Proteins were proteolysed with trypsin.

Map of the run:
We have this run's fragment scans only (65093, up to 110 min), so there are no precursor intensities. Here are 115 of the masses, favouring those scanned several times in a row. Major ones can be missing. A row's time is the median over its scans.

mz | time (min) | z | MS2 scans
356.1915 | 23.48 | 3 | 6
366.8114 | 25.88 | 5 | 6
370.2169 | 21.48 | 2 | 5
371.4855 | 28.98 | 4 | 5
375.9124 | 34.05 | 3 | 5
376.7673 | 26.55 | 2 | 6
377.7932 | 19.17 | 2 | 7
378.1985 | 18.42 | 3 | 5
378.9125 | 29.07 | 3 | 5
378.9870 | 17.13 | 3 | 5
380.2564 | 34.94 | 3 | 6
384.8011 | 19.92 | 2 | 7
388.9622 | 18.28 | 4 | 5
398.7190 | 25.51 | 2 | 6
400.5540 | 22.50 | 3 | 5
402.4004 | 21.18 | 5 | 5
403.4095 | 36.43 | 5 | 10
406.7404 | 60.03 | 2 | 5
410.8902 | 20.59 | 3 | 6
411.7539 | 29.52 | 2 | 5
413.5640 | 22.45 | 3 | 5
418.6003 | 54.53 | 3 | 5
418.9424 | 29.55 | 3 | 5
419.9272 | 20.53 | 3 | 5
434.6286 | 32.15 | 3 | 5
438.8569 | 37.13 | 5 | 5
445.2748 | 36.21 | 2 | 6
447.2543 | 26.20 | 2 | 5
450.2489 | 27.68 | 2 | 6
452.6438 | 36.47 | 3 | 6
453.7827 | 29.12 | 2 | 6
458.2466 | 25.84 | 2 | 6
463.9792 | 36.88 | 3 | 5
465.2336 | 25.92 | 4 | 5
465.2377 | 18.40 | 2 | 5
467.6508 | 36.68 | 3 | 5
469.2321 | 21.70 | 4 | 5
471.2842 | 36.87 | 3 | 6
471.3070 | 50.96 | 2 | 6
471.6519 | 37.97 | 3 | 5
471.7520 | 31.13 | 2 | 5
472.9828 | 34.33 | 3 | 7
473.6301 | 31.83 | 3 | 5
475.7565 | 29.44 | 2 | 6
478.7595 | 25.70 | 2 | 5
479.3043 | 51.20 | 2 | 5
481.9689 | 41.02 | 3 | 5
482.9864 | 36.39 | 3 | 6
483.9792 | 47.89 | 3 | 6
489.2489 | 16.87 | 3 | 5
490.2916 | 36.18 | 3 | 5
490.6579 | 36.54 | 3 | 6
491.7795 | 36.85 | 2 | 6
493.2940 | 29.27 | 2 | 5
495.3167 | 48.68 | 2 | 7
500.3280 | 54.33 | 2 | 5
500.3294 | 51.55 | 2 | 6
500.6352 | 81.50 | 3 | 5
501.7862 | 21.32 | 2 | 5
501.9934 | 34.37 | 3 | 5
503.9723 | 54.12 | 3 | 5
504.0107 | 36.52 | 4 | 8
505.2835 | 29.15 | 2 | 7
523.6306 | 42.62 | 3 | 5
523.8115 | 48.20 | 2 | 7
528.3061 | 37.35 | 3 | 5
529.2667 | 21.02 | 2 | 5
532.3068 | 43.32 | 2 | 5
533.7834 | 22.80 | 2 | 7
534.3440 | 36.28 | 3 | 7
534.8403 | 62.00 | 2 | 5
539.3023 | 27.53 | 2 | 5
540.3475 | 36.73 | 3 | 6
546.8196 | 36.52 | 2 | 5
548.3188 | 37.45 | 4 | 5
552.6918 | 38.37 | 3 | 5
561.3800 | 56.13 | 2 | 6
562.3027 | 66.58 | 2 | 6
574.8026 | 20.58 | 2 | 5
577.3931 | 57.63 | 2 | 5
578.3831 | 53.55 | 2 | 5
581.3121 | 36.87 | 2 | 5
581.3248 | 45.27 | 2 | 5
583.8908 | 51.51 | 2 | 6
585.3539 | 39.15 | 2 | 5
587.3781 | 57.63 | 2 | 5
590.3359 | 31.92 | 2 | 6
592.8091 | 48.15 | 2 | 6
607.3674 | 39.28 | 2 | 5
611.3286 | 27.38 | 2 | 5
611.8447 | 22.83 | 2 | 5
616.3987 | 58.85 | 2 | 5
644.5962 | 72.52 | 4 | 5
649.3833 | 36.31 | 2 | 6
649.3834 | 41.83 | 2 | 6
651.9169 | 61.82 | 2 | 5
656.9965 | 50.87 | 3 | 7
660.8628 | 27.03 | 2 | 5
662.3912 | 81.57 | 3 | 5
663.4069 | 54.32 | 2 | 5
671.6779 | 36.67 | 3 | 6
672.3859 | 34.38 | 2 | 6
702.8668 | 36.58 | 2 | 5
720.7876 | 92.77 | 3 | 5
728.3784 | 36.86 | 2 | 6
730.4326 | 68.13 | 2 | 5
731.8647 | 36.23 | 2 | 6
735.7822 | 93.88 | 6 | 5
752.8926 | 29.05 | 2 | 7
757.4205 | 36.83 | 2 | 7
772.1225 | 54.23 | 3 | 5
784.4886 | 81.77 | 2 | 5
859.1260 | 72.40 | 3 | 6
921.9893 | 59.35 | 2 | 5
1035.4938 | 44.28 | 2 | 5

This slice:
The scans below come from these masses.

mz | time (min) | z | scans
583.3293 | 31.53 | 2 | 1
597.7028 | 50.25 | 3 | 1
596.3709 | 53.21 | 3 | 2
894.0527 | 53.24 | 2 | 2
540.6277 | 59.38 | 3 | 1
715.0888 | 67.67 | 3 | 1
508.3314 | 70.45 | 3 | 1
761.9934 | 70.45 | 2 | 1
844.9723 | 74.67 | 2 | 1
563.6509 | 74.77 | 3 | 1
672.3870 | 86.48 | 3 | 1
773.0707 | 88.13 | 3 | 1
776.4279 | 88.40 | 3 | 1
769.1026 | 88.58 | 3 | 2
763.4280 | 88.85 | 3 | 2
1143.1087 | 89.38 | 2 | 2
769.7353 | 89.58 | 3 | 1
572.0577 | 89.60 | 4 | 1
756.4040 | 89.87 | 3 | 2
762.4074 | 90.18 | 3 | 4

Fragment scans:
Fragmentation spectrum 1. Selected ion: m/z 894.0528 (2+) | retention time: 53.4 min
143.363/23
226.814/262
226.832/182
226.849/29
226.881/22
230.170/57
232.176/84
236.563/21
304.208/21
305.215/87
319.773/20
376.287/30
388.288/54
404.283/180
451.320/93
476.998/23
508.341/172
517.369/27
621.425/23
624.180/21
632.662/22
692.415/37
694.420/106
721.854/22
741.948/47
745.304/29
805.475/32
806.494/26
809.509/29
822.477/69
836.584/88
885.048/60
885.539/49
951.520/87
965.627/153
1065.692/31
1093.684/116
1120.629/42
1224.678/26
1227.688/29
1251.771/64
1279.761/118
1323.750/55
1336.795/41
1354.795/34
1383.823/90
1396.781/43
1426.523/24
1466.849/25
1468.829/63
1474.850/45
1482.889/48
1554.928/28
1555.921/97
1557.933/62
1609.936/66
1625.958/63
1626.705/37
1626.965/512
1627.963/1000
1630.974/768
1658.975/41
Proposed sequence: (+304.21)-VK(+304.21)EQWGK(+304.21) [confident, 99%]
Ions assigned:
  305.215 cleaved tag
  376.287 a1
  404.283 b1
  451.320 y1
  508.341 y2
  692.415 y6++
  694.420 y3
  822.477 y4
  836.584 b2
  885.048 p-H2O++
  885.539 p-NH3++
  951.520 y5
  965.627 b3
  1065.692 a4
  1093.684 b4
  1251.771 a5
  1279.761 b5
  1336.795 b6
  1383.823 y6

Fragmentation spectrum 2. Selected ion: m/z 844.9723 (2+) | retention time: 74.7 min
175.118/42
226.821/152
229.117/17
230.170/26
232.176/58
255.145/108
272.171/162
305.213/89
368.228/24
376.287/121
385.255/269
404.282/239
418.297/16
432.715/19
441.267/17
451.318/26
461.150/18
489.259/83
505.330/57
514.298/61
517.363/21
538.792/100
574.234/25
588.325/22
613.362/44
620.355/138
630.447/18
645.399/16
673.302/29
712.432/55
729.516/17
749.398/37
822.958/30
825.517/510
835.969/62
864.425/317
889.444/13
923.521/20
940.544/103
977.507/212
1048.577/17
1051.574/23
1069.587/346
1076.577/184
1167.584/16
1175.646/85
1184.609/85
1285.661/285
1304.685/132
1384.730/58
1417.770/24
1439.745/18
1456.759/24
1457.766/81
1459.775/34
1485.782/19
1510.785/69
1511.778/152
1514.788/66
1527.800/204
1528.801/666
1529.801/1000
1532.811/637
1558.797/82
Proposed sequence: (+304.21)-VTDEDLVVEIPR [confident, 99%]
Ions assigned:
  175.118 y1
  229.117 DL internal
  255.145 y2-NH3
  272.171 y2
  305.213 cleaved tag
  368.228 y3-NH3
  376.287 a1
  385.255 y3
  404.282 b1
  441.267 LVVE internal
  461.150 TDED internal
  505.330 b2
  514.298 y4
  613.362 y5
  620.355 b3
  712.432 y6
  749.398 b4
  825.517 y7
  835.969 p-H2O++
  864.425 b5
  923.521 y8-NH3
  940.544 y8
  977.507 b6
  1048.577 a7
  1051.574 y9-H2O
  1069.587 y9
  1076.577 b7
  1167.584 y10-NH3
  1175.646 b8
  1184.609 y10
  1285.661 y11
  1304.685 b9
  1417.770 b10

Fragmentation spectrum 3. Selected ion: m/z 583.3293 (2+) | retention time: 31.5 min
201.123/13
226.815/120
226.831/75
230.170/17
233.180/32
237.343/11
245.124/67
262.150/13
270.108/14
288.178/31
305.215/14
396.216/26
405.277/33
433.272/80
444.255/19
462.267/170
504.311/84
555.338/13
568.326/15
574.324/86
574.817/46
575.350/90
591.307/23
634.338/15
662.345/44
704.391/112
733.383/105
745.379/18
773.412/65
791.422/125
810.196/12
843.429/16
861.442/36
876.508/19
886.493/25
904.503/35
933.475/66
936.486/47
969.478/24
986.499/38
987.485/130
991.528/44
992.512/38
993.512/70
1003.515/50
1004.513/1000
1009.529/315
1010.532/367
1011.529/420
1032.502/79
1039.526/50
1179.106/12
Proposed sequence: (+304.21)-QAAESISR [confident, 99%]
Ions assigned:
  245.124 y2-NH3
  262.150 y2
  305.215 cleaved tag
  405.277 a1
  433.272 b1
  444.255 y4-H2O
  462.267 y4
  504.311 b2
  574.324 p-H2O++
  574.817 p-NH3++
  575.350 b3
  591.307 y5
  662.345 y6
  704.391 b4
  733.383 y7
  773.412 b5-H2O
  791.422 b5
  876.508 a6
  886.493 b6-H2O
  904.503 b6
  991.528 b7

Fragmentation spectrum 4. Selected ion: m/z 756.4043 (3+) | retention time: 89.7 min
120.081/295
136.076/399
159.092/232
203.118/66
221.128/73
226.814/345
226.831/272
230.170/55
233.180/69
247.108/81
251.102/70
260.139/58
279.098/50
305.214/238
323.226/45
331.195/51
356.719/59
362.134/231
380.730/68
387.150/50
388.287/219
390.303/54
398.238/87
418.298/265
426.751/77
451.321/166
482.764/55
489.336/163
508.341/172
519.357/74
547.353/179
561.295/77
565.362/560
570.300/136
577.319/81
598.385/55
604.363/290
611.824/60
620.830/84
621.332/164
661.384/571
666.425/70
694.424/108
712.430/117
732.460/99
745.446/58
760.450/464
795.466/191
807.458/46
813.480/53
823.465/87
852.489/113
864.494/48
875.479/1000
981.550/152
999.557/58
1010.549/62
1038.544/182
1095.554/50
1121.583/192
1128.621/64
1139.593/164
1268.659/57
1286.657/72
Proposed sequence: (+304.21)-LADGVDYTFWT(-18.01)FGGK(+304.21) [fairly confident, 90%]
Ions assigned:
  120.081 imm. F
  136.076 imm. Y
  159.092 imm. W
  251.102 DY-CO internal
  279.098 DY internal
  305.214 cleaved tag
  356.719 y4++
  387.150 DGVD internal
  390.303 a1
  398.238 y5++
  418.298 b1
  451.321 y1
  482.764 y6-NH3++
  489.336 b2
  508.341 y2
  547.353 y3-H2O
  565.362 y3
  604.363 b3
  661.384 b4
  694.424 y4-H2O
  712.430 y4
  732.460 a5
  760.450 b5
  795.466 y5
  875.479 b6
  981.550 y6
  1010.549 a7
  1038.544 b7
  1121.583 b8-H2O
  1128.621 y7
  1139.593 b8
  1268.659 b9-H2O
  1286.657 b9

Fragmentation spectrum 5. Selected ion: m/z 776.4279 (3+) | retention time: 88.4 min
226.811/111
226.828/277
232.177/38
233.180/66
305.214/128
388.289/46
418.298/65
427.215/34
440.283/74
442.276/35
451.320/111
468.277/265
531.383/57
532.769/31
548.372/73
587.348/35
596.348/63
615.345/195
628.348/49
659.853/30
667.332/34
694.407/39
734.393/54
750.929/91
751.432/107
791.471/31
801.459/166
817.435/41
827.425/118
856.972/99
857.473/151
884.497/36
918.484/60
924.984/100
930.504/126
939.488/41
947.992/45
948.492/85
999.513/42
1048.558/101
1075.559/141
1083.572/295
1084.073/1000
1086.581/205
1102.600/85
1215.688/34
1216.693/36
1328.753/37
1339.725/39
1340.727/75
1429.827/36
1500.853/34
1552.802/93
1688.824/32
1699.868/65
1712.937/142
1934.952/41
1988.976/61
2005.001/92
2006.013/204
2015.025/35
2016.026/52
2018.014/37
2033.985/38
Proposed sequence: (+304.21)-YFPDATILALTTNEK(+304.21) with a sodium ion in place of a proton (+21.982 Da) (unlocalised) [fairly confident, 90%]
Ions assigned:
  305.214 cleaved tag
  440.283 a1
  451.320 y1
  468.277 b1
  587.348 a2
  615.345 b2
  750.929 y11++
  751.432 y11++ isotope
  817.435 y4
  827.425 b4
  856.972 y13++
  857.473 y13++ isotope
  918.484 y5
  930.504 y14++
  999.513 b6
  1102.600 y7
  1215.688 y8
  1216.693 y8 isotope
  1429.827 y10
  1500.853 y11
  1712.937 y13

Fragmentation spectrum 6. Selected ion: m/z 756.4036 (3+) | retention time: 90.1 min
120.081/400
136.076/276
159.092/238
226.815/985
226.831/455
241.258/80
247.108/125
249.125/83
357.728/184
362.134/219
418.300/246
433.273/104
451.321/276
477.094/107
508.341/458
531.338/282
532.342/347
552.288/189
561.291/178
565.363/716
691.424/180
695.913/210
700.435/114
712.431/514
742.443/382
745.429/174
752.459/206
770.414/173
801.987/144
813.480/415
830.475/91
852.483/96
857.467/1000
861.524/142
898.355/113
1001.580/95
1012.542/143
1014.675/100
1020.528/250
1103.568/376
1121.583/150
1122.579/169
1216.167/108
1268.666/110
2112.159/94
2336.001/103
The same precursor as scan 4 and at about the same time. A modification may sit on another residue here, which would move the fragments between the two sites. The peaks in common include that scan's b1, y1, y2, y3 and y4.
Proposed sequence: (+304.21)-LAD(-18.01)GVDYTFWTFGGK(+304.21) [fairly confident, 85%]
Ions assigned:
  120.081 imm. F
  136.076 imm. Y
  159.092 imm. W
  249.125 TF internal
  418.300 b1
  451.321 y1
  508.341 y2
  561.291 y12+++
  565.363 y3
  712.431 y4
  742.443 b5
  813.480 y5
  857.467 b6
  1020.528 b7
  1103.568 b8-H2O
  1121.583 b8
  1122.579 b8 isotope

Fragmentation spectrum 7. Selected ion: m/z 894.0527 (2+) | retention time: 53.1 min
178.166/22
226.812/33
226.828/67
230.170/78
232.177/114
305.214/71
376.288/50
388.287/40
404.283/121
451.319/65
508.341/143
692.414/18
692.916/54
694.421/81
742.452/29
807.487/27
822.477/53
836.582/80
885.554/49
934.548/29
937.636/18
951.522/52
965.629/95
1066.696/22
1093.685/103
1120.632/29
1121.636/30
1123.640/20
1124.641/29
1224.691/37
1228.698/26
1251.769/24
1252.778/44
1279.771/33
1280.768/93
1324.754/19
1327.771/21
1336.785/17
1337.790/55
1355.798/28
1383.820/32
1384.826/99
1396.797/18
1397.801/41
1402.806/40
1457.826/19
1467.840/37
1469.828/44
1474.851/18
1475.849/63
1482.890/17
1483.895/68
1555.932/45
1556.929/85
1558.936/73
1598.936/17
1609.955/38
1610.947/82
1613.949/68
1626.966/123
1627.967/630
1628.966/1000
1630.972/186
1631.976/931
The same precursor as scan 1 and at about the same time. Shared peaks include that scan's b6, y1, y2, y3, y4, y5, y6 and y6++.
Proposed sequence: (+304.21)-VK(+304.21)EQWGK(+304.21) [confident, 99%]
Ions assigned:
  305.214 cleaved tag
  376.288 a1
  404.283 b1
  451.319 y1
  508.341 y2
  692.414 y6++
  694.421 y3
  822.477 y4
  836.582 b2
  937.636 a3
  951.522 y5
  965.629 b3
  1093.685 b4
  1251.769 a5
  1279.771 b5
  1336.785 b6
  1383.820 y6

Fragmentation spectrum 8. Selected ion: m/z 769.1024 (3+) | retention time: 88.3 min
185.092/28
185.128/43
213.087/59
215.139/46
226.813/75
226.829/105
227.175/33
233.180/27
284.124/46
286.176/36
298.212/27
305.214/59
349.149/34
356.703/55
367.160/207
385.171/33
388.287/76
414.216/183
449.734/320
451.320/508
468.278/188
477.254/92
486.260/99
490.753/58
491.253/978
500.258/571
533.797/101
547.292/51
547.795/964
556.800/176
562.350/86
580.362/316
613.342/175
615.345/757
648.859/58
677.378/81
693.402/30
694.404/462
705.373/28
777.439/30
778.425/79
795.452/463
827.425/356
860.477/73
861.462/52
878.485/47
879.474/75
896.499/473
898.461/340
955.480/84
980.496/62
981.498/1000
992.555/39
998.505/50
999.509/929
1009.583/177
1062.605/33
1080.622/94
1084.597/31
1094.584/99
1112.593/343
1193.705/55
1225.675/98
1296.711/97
Compared with scan 5, this peptide measures about 21.98 Da lighter. Recurring here: scan 5's b1, b2, b4, b6 and y1. Shifted by that mass: scan 5's y4 to 795.452, y5 to 896.499, y7 to 1080.622, y8 to 1193.705.
Proposed sequence: (+304.21)-YFPDATILALTTNEK(+304.21) [confident, 99%]
Ions assigned:
  185.092 PD-CO internal
  185.128 LA internal
  213.087 PD internal
  215.139 TI internal
  227.175 IL internal
  284.124 PDA internal
  286.176 ATI internal
  298.212 ILA internal
  305.214 cleaved tag
  385.171 PDAT internal
  451.320 y1
  468.278 b1
  562.350 y2-H2O
  580.362 y2
  613.342 y14+++
  615.345 b2
  677.378 y3-NH3
  694.404 y3
  777.439 y4-H2O
  778.425 y4-NH3
  795.452 y4
  827.425 b4
  878.485 y5-H2O
  879.474 y5-NH3
  896.499 y5
  898.461 b5
  981.498 b6-H2O
  992.555 y6-NH3
  999.509 b6
  1009.583 y6
  1062.605 y7-H2O
  1080.622 y7
  1084.597 a7
  1094.584 b7-H2O
  1112.593 b7
  1193.705 y8
  1225.675 b8
  1296.711 b9

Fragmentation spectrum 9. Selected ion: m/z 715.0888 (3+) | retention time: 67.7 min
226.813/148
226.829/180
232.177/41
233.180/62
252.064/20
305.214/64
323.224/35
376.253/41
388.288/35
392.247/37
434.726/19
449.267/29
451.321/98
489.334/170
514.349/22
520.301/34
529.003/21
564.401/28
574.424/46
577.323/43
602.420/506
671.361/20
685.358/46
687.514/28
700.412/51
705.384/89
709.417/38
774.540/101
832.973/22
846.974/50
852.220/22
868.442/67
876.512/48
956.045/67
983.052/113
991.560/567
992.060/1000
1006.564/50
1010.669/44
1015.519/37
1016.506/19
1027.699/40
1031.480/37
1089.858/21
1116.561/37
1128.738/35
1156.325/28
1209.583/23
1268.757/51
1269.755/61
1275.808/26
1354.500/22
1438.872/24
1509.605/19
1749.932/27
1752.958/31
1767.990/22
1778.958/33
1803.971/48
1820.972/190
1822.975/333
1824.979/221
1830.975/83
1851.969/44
Proposed sequence: (+304.21)-SGAGQYFTPRPLIK(+304.21) [confident, 99%]
Ions assigned:
  305.214 cleaved tag
  392.247 b1
  449.267 b2
  451.321 y1
  514.349 y6++
  520.301 b3
  564.401 y2
  577.323 b4
  685.358 b10++
  705.384 b5
  709.417 p-NH3+++
  774.540 y4
  846.974 b13++
  868.442 b6
  876.512 y13++
  1010.669 y6-NH3
  1015.519 b7
  1027.699 y6
  1116.561 b8
  1128.738 y7
  1275.808 y8
  1438.872 y9

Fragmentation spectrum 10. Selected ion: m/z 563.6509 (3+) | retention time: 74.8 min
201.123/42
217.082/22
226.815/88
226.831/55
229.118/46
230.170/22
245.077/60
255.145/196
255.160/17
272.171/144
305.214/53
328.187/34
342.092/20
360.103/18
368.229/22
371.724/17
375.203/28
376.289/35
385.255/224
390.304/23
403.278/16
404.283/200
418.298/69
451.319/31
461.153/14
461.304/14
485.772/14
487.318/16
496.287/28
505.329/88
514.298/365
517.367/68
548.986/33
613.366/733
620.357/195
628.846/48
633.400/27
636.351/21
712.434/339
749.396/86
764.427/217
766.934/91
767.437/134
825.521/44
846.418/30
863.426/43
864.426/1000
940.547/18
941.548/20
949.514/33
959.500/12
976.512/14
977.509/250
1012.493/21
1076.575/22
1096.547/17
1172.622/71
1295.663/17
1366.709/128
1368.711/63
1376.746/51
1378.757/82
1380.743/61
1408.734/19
Same neutral mass as scan 2, in a different charge state and at about the same time. Recurring here: scan 2's b7, y2, y3, y4, y5, y6, y7 and y8.
Proposed sequence: (+304.21)-VTDEDLVVEIPR [confident, 99%]
Ions assigned:
  201.123 DL-CO internal
  217.082 TD internal
  229.118 DL internal
  245.077 DE internal
  255.145 y2-NH3
  272.171 y2
  305.214 cleaved tag
  328.187 DLV internal
  342.092 DED-H2O internal
  360.103 DED internal
  368.229 y3-NH3
  376.289 a1
  385.255 y3
  404.283 b1
  461.153 TDED internal
  487.318 b2-H2O
  496.287 y4-H2O
  505.329 b2
  514.298 y4
  613.366 y5
  620.357 b3
  712.434 y6
  749.396 b4
  825.521 y7
  846.418 b5-H2O
  864.426 b5
  940.547 y8
  941.548 y8 isotope
  949.514 a6
  959.500 b6-H2O
  977.509 b6
  1076.575 b7

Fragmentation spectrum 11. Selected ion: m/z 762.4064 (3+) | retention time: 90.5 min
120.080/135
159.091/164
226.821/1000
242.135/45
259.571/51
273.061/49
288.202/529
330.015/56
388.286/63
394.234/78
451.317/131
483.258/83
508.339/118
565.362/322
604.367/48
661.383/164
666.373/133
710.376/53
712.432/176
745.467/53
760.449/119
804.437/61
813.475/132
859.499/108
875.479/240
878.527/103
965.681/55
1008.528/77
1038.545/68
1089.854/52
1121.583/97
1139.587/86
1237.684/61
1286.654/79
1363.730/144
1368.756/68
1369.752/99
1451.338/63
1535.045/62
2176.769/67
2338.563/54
Compared with scan 4, the neutral mass is about 18.01 Da heavier. Recurring here: that scan's b6, b7, b8, b9, y1, y2, y3 and y4. Moved by the same mass: scan 4's y5 to 813.475.
Proposed sequence: (+304.21)-LADGVDYTFWTFGGK(+304.21) [confident, 99%]
Ions assigned:
  120.080 imm. F
  159.091 imm. W
  451.317 y1
  508.339 y2
  565.362 y3
  604.367 b3
  661.383 b4
  712.432 y4
  760.449 b5
  813.475 y5
  875.479 b6
  1038.545 b7
  1121.583 b8-H2O
  1139.587 b8
  1286.654 b9

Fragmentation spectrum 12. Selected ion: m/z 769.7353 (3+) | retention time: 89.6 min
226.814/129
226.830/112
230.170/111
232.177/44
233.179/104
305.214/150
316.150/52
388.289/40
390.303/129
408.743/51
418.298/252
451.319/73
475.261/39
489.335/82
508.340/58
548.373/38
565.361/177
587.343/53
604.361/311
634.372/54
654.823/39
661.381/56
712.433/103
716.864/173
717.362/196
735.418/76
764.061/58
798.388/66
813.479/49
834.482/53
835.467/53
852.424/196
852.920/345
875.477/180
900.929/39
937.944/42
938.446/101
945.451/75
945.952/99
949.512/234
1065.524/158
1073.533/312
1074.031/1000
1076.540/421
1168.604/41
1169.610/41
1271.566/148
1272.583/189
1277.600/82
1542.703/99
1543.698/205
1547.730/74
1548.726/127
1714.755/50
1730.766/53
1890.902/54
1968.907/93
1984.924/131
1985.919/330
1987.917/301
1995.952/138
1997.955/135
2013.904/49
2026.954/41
Proposed sequence: unassigned

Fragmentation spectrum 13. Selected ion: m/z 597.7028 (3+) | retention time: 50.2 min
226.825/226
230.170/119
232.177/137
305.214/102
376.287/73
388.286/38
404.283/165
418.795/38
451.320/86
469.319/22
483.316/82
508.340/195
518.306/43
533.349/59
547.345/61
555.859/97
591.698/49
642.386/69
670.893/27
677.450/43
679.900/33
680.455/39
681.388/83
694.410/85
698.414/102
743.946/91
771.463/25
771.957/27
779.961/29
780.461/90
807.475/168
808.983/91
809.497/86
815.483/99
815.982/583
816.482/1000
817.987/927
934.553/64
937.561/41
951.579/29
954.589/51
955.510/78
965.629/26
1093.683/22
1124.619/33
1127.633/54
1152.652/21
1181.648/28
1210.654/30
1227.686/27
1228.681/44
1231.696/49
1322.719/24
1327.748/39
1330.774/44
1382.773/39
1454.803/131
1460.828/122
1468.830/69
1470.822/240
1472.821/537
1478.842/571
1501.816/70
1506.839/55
Compared with scan 1, the neutral mass is about 4.00 Da heavier. Recurring here: that scan's b1, b3, b4, y1 and y2. Shifted by that mass, divided by the ion's charge: scan 1's y3 to 698.414, y5 to 955.510, y6++ to 694.410.
Proposed sequence: (+304.21)-VK(+304.21)EQW(+3.99)GK(+304.21) [fairly confident, 90%]
Ions assigned:
  305.214 cleaved tag
  376.287 a1
  404.283 b1
  418.795 b2++
  451.320 y1
  483.316 b3++
  508.340 y2
  547.345 b4++
  591.698 p-H2O+++
  642.386 b5++
  670.893 b6++
  681.388 y3-NH3
  694.410 y6++
  698.414 y3
  955.510 y5
  965.629 b3
  1093.683 b4

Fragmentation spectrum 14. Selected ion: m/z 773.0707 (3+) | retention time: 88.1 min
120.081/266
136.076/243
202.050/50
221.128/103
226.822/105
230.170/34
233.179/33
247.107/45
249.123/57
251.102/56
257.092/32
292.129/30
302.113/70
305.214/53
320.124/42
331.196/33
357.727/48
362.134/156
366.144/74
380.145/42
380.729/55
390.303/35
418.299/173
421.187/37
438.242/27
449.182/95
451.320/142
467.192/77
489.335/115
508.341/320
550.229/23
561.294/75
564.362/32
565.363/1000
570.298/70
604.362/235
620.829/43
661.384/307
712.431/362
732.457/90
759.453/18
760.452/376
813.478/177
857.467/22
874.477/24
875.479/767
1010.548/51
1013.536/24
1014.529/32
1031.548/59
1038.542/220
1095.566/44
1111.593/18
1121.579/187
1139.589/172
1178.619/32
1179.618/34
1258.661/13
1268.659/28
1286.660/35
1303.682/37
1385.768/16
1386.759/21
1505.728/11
Against scan 11, the neutral mass is about 31.99 Da heavier. The peaks in common include that scan's b7, b8, b9, y1, y2, y3, y4 and y5.
Proposed sequence: (+304.21)-LADGVDYTFW(+31.99)TFGGK(+304.21) [fairly confident, 90%]
Ions assigned:
  120.081 imm. F
  136.076 imm. Y
  221.128 TF-CO internal
  249.123 TF internal
  292.129 W(+31.99)T-CO internal
  302.113 W(+31.99)T-H2O internal
  305.214 cleaved tag
  320.124 W(+31.99)T internal
  362.134 DYT-H2O internal
  366.144 FW(+31.99) internal
  380.145 DYT internal
  390.303 a1
  418.299 b1
  449.182 TFW(+31.99)-H2O internal
  451.320 y1
  467.192 TFW(+31.99) internal
  489.335 b2
  508.341 y2
  565.363 y3
  604.362 b3
  661.384 b4
  712.431 y4
  732.457 a5
  760.452 b5
  813.478 y5
  857.467 b6-H2O
  875.479 b6
  1010.548 a7
  1013.536 y6-H2O
  1014.529 y6-NH3
  1031.548 y6
  1038.542 b7
  1111.593 a8
  1121.579 b8-H2O
  1139.589 b8
  1178.619 y7
  1179.618 y7 isotope
  1258.661 a9
  1286.660 b9

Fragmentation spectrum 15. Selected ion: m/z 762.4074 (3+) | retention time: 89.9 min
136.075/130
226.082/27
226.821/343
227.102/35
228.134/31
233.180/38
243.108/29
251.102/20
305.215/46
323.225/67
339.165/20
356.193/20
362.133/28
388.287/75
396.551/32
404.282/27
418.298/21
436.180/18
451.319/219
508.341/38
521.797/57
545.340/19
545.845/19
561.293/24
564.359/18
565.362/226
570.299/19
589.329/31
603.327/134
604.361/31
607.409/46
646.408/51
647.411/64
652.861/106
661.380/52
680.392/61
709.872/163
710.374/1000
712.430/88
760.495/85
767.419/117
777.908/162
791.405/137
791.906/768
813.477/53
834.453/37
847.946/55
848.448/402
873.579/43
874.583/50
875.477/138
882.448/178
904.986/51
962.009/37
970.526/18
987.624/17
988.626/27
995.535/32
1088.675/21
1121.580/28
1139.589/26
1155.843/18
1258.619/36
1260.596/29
The same precursor as scan 11. The peaks in common include that scan's b4, b6, b8, y1, y2, y3, y4 and y5.
Proposed sequence: (+304.21)-LADGVDYTFWTFGGK(+304.21) [confident, 99%]
Ions assigned:
  136.075 imm. Y
  305.215 cleaved tag
  418.298 b1
  451.319 y1
  508.341 y2
  561.293 y12+++
  565.362 y3
  604.361 b3
  661.380 b4
  712.430 y4
  813.477 y5
  875.477 b6
  1121.580 b8-H2O
  1139.589 b8

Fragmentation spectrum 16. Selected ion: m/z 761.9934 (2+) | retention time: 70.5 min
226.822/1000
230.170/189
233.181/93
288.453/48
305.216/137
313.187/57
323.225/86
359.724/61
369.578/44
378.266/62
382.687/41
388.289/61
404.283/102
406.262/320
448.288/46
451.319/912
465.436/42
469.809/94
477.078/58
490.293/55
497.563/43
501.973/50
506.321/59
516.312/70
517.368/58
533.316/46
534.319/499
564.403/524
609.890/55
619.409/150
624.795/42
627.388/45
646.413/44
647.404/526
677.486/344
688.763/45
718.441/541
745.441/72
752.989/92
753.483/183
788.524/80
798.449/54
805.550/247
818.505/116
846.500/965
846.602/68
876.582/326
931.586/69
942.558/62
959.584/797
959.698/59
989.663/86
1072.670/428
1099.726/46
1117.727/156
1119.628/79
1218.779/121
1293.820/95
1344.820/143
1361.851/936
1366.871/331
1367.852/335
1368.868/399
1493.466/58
Proposed sequence: (+304.21)-TQLAQIIK(+304.21) [confident, 99%]
Ions assigned:
  305.216 cleaved tag
  313.187 QLA internal
  378.266 a1
  406.262 b1
  451.319 y1
  506.321 a2
  516.312 b2-H2O
  534.319 b2
  564.403 y2
  619.409 a3
  647.404 b3
  677.486 y3
  718.441 b4
  752.989 p-H2O++
  753.483 p-NH3++
  788.524 y4-NH3
  805.550 y4
  818.505 a5
  846.500 b5
  876.582 y5
  931.586 a6
  942.558 b6-NH3
  959.584 b6
  989.663 y6
  1072.670 b7
  1117.727 y7

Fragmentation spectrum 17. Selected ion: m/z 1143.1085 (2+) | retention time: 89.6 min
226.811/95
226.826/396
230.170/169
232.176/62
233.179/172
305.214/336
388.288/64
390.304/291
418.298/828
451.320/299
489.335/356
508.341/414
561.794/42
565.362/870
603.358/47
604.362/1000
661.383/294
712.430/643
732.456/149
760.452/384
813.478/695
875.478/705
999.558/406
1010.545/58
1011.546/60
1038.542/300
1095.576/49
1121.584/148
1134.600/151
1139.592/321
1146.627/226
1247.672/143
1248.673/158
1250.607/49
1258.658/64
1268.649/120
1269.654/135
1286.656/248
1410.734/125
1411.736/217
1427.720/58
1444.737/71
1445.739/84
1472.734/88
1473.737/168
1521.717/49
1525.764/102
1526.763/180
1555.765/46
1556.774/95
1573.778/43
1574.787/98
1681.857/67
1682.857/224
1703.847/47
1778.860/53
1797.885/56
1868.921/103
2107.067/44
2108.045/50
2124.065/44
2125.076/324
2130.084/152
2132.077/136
Same neutral mass as scan 15, in a different charge state and at about the same time. The peaks in common include that scan's b4, b6, b8, y1, y2, y3, y4 and y5.
Proposed sequence: (+304.21)-LADGVDYTFWTFGGK(+304.21) [confident, 99%]
Ions assigned:
  305.214 cleaved tag
  390.304 a1
  418.298 b1
  451.320 y1
  489.335 b2
  508.341 y2
  565.362 y3
  604.362 b3
  661.383 b4
  712.430 y4
  732.456 a5
  760.452 b5
  813.478 y5
  875.478 b6
  999.558 y6
  1010.545 a7
  1011.546 a7 isotope
  1038.542 b7
  1121.584 b8-H2O
  1134.600 p-NH3++
  1139.592 b8
  1146.627 y7
  1247.672 y8
  1248.673 y8 isotope
  1258.658 a9
  1268.649 b9-H2O
  1269.654 b9-H2O isotope
  1286.656 b9
  1410.734 y9
  1444.737 a10
  1445.739 a10 isotope
  1472.734 b10
  1525.764 y10
  1526.763 y10 isotope
  1555.765 b11-H2O
  1573.778 b11
  1681.857 y12
  1778.860 y13-H2O

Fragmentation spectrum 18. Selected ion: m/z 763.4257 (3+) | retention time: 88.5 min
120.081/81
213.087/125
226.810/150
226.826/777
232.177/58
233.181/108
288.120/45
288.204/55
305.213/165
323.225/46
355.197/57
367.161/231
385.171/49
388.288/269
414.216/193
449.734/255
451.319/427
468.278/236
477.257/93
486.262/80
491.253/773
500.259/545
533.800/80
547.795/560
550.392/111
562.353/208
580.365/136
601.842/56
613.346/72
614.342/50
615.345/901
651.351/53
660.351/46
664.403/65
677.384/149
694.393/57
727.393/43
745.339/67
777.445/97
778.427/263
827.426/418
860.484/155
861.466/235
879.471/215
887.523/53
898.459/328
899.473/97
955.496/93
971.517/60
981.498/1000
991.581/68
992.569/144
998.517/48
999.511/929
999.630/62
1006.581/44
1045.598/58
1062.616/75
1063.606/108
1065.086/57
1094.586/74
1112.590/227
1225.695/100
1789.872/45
Against scan 8, this peptide measures about 17.03 Da lighter. The peaks in common include scan 8's b2, b4, b5, b6, b7, b8, y1 and y2. Moved by the same mass: scan 8's y3 to 677.384, y4 to 778.427, y5 to 879.471, y6 to 992.569, y7 to 1063.606.
Proposed sequence: (+304.21)-YFPDATILALTTN(-17.03)EK(+304.21) [leaning, 75%]
Ions assigned:
  120.081 imm. F
  213.087 PD internal
  288.120 DAT internal
  305.213 cleaved tag
  385.171 PDAT internal
  451.319 y1
  468.278 b1
  562.353 y2-H2O
  580.365 y2
  615.345 b2
  660.351 y3-NH3
  677.384 y3
  694.393 b3-H2O
  778.427 y4
  827.426 b4
  861.466 y5-H2O
  879.471 y5
  898.459 b5
  971.517 a6
  981.498 b6-H2O
  992.569 y6
  999.511 b6
  1045.598 y7-H2O
  1063.606 y7
  1094.586 b7-H2O
  1112.590 b7
  1225.695 b8

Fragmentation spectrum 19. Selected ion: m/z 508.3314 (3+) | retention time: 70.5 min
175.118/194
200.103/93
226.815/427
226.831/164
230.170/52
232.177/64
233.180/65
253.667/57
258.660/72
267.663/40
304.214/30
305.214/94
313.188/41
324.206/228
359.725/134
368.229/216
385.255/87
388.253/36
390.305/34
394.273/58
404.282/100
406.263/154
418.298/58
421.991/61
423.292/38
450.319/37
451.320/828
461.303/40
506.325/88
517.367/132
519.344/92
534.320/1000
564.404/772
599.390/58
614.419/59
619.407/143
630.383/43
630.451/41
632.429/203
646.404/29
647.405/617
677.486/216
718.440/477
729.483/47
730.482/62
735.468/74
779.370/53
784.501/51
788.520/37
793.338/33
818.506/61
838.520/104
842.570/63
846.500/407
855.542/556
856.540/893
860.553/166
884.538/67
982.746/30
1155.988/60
The same neutral mass as scan 16, in a different charge state and at about the same time. Shared peaks include that scan's b1, b2, b3, b4, b5, y1, y2 and y3.
Proposed sequence: (+304.21)-TQLAQIIK(+304.21) [confident, 99%]
Ions assigned:
  200.103 AQ internal
  305.214 cleaved tag
  313.188 QLA internal
  406.263 b1
  451.320 y1
  506.325 a2
  534.320 b2
  564.404 y2
  619.407 a3
  630.383 b3-NH3
  647.405 b3
  677.486 y3
  718.440 b4
  788.520 y4-NH3
  818.506 a5
  846.500 b5

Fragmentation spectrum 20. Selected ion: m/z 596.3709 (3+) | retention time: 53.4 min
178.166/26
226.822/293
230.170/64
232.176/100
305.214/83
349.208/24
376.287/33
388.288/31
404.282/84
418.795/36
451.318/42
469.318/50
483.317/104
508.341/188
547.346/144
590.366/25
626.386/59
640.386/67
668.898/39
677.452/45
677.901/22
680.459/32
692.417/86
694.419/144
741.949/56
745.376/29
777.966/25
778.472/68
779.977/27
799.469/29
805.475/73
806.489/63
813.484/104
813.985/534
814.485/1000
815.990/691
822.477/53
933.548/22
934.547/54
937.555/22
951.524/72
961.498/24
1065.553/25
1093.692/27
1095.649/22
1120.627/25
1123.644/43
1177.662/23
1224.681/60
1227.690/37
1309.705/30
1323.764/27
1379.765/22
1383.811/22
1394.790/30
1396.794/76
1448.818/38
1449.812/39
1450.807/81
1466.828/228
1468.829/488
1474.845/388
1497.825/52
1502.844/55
Same neutral mass as scan 7, in a different charge state and at about the same time. Shared peaks include that scan's b4, y1, y2, y3, y4, y5, y6 and y6++.
Proposed sequence: (+304.21)-VK(+304.21)EQWGK(+304.21) [confident, 99%]
Ions assigned:
  305.214 cleaved tag
  376.287 a1
  404.282 b1
  418.795 b2++
  451.318 y1
  483.317 b3++
  508.341 y2
  547.346 b4++
  590.366 p-H2O+++
  640.386 b5++
  668.898 b6++
  692.417 y6++
  694.419 y3
  822.477 y4
  951.524 y5
  1093.692 b4
  1383.811 y6

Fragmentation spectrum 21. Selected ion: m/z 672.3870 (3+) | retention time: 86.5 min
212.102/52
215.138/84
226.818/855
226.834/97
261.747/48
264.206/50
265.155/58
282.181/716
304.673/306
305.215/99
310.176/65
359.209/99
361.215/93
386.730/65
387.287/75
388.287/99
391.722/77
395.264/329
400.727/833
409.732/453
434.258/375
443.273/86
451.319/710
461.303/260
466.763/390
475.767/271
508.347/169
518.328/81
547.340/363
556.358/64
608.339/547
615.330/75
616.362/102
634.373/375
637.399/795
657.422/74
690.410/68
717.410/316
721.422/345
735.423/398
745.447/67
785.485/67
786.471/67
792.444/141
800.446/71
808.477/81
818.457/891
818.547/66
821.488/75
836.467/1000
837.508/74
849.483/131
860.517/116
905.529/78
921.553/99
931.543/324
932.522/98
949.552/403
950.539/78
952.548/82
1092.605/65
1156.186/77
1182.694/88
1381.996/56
Proposed sequence: (+304.21)-GVM(+15.99)LQTLDSLWK(+304.21) [confident, 99%]
Ions assigned:
  305.215 cleaved tag
  451.319 y1
  461.303 b2
  608.339 b3
  637.399 y2
  657.422 b4-CH4SO
  721.422 b4
  785.485 b5-CH4SO
  818.457 y11-H2O++
  821.488 a5
  837.508 y4
  849.483 b5
  932.522 b6-H2O
  950.539 b6
  952.548 y5

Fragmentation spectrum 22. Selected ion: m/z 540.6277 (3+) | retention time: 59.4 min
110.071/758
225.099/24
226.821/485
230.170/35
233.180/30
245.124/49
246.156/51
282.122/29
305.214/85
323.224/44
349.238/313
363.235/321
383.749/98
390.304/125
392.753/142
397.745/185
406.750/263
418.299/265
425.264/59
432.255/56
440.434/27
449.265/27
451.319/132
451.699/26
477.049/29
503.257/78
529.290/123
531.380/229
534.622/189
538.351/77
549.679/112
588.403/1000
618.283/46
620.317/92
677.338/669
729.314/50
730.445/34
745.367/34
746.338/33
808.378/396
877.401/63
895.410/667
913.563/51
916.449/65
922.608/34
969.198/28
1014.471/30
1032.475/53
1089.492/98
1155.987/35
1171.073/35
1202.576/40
Proposed sequence: (+304.21)-LLGHSMGGMVASR [confident, 99%]
Ions assigned:
  110.071 imm. H
  225.099 HS internal
  245.124 y2-NH3
  282.122 GHS internal
  305.214 cleaved tag
  363.235 b4++
  390.304 a1
  397.745 b5-H2O++
  406.750 b5++
  418.299 b1
  432.255 y4
  529.290 b8++
  531.380 b2
  534.622 p-H2O+++
  588.403 b3
  620.317 y6
  677.338 y7
  808.378 y8
  877.401 y9-H2O
  895.410 y9
  1032.475 y10
  1089.492 y11
  1202.576 y12
Likely co-fragmented peptide: (+304.21)-ALRPLPDK(+304.21)FHGLQDQEAR (5+, m/z 540.71): y2 246.156, y4 503.257, y5 618.283, y6 746.338, y8 916.449

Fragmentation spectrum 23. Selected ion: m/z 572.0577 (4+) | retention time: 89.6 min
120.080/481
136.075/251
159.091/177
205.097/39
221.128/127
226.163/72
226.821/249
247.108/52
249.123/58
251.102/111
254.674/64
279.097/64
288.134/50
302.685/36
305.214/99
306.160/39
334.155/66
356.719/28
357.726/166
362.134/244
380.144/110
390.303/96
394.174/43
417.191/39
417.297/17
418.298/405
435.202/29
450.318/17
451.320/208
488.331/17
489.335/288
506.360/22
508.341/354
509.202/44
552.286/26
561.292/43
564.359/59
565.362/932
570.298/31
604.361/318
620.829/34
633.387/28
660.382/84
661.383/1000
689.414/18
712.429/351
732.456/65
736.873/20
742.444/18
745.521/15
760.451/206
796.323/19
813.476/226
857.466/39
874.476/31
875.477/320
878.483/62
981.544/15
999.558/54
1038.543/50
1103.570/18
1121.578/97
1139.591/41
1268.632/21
Same neutral mass as scan 17, in a different charge state and at about the same time. Shared peaks include scan 17's b7, b8, y1, y2, y3, y4, y5 and y6.
Proposed sequence: (+304.21)-LADGVDYTFWTFGGK(+304.21) [confident, 99%]
Ions assigned:
  120.080 imm. F
  136.075 imm. Y
  159.091 imm. W
  205.097 FG internal
  221.128 TF-CO internal
  226.163 y1++
  249.123 TF internal
  251.102 DY-CO internal
  254.674 y2++
  279.097 DY internal
  288.134 WT internal
  305.214 cleaved tag
  306.160 FW-CO internal
  334.155 FW internal
  356.719 y4++
  362.134 DYT-H2O internal
  380.144 DYT internal
  390.303 a1
  417.191 TFW-H2O internal
  418.298 b1
  435.202 TFW internal
  451.320 y1
  489.335 b2
  508.341 y2
  565.362 y3
  604.361 b3
  633.387 a4
  661.383 b4
  712.429 y4
  732.456 a5
  742.444 b5-H2O
  760.451 b5
  813.476 y5
  857.466 b6-H2O
  875.477 b6
  981.544 y6-H2O
  999.558 y6
  1038.543 b7
  1121.578 b8-H2O
  1139.591 b8

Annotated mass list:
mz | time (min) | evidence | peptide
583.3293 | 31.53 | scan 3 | (+304.21)-QAAESISR
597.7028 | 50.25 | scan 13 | (+304.21)-VK(+304.21)EQW(+3.99)GK(+304.21)
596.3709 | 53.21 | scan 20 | (+304.21)-VK(+304.21)EQWGK(+304.21)
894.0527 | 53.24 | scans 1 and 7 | (+304.21)-VK(+304.21)EQWGK(+304.21)
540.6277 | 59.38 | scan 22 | (+304.21)-LLGHSMGGMVASR
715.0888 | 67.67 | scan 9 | (+304.21)-SGAGQYFTPRPLIK(+304.21)
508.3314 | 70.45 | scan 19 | (+304.21)-TQLAQIIK(+304.21)
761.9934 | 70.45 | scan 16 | (+304.21)-TQLAQIIK(+304.21)
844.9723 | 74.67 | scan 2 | (+304.21)-VTDEDLVVEIPR
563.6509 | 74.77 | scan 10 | (+304.21)-VTDEDLVVEIPR
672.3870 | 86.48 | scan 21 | (+304.21)-GVM(+15.99)LQTLDSLWK(+304.21)
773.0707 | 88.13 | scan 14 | (+304.21)-LADGVDYTFW(+31.99)TFGGK(+304.21)
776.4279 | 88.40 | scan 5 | (+304.21)-YFPDATILALTTNEK(+304.21), carrying a sodium ion in place of a proton (+21.982 Da) at an undetermined site
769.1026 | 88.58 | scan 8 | (+304.21)-YFPDATILALTTNEK(+304.21)
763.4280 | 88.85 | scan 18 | (+304.21)-YFPDATILALTTN(-17.03)EK(+304.21) (uncertain)
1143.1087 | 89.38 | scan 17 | (+304.21)-LADGVDYTFWTFGGK(+304.21)
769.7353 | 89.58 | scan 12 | unlabelled
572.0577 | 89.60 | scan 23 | (+304.21)-LADGVDYTFWTFGGK(+304.21)
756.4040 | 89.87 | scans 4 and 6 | (+304.21)-LADGVDYTFWT(-18.01)FGGK(+304.21)
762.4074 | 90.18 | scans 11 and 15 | (+304.21)-LADGVDYTFWTFGGK(+304.21)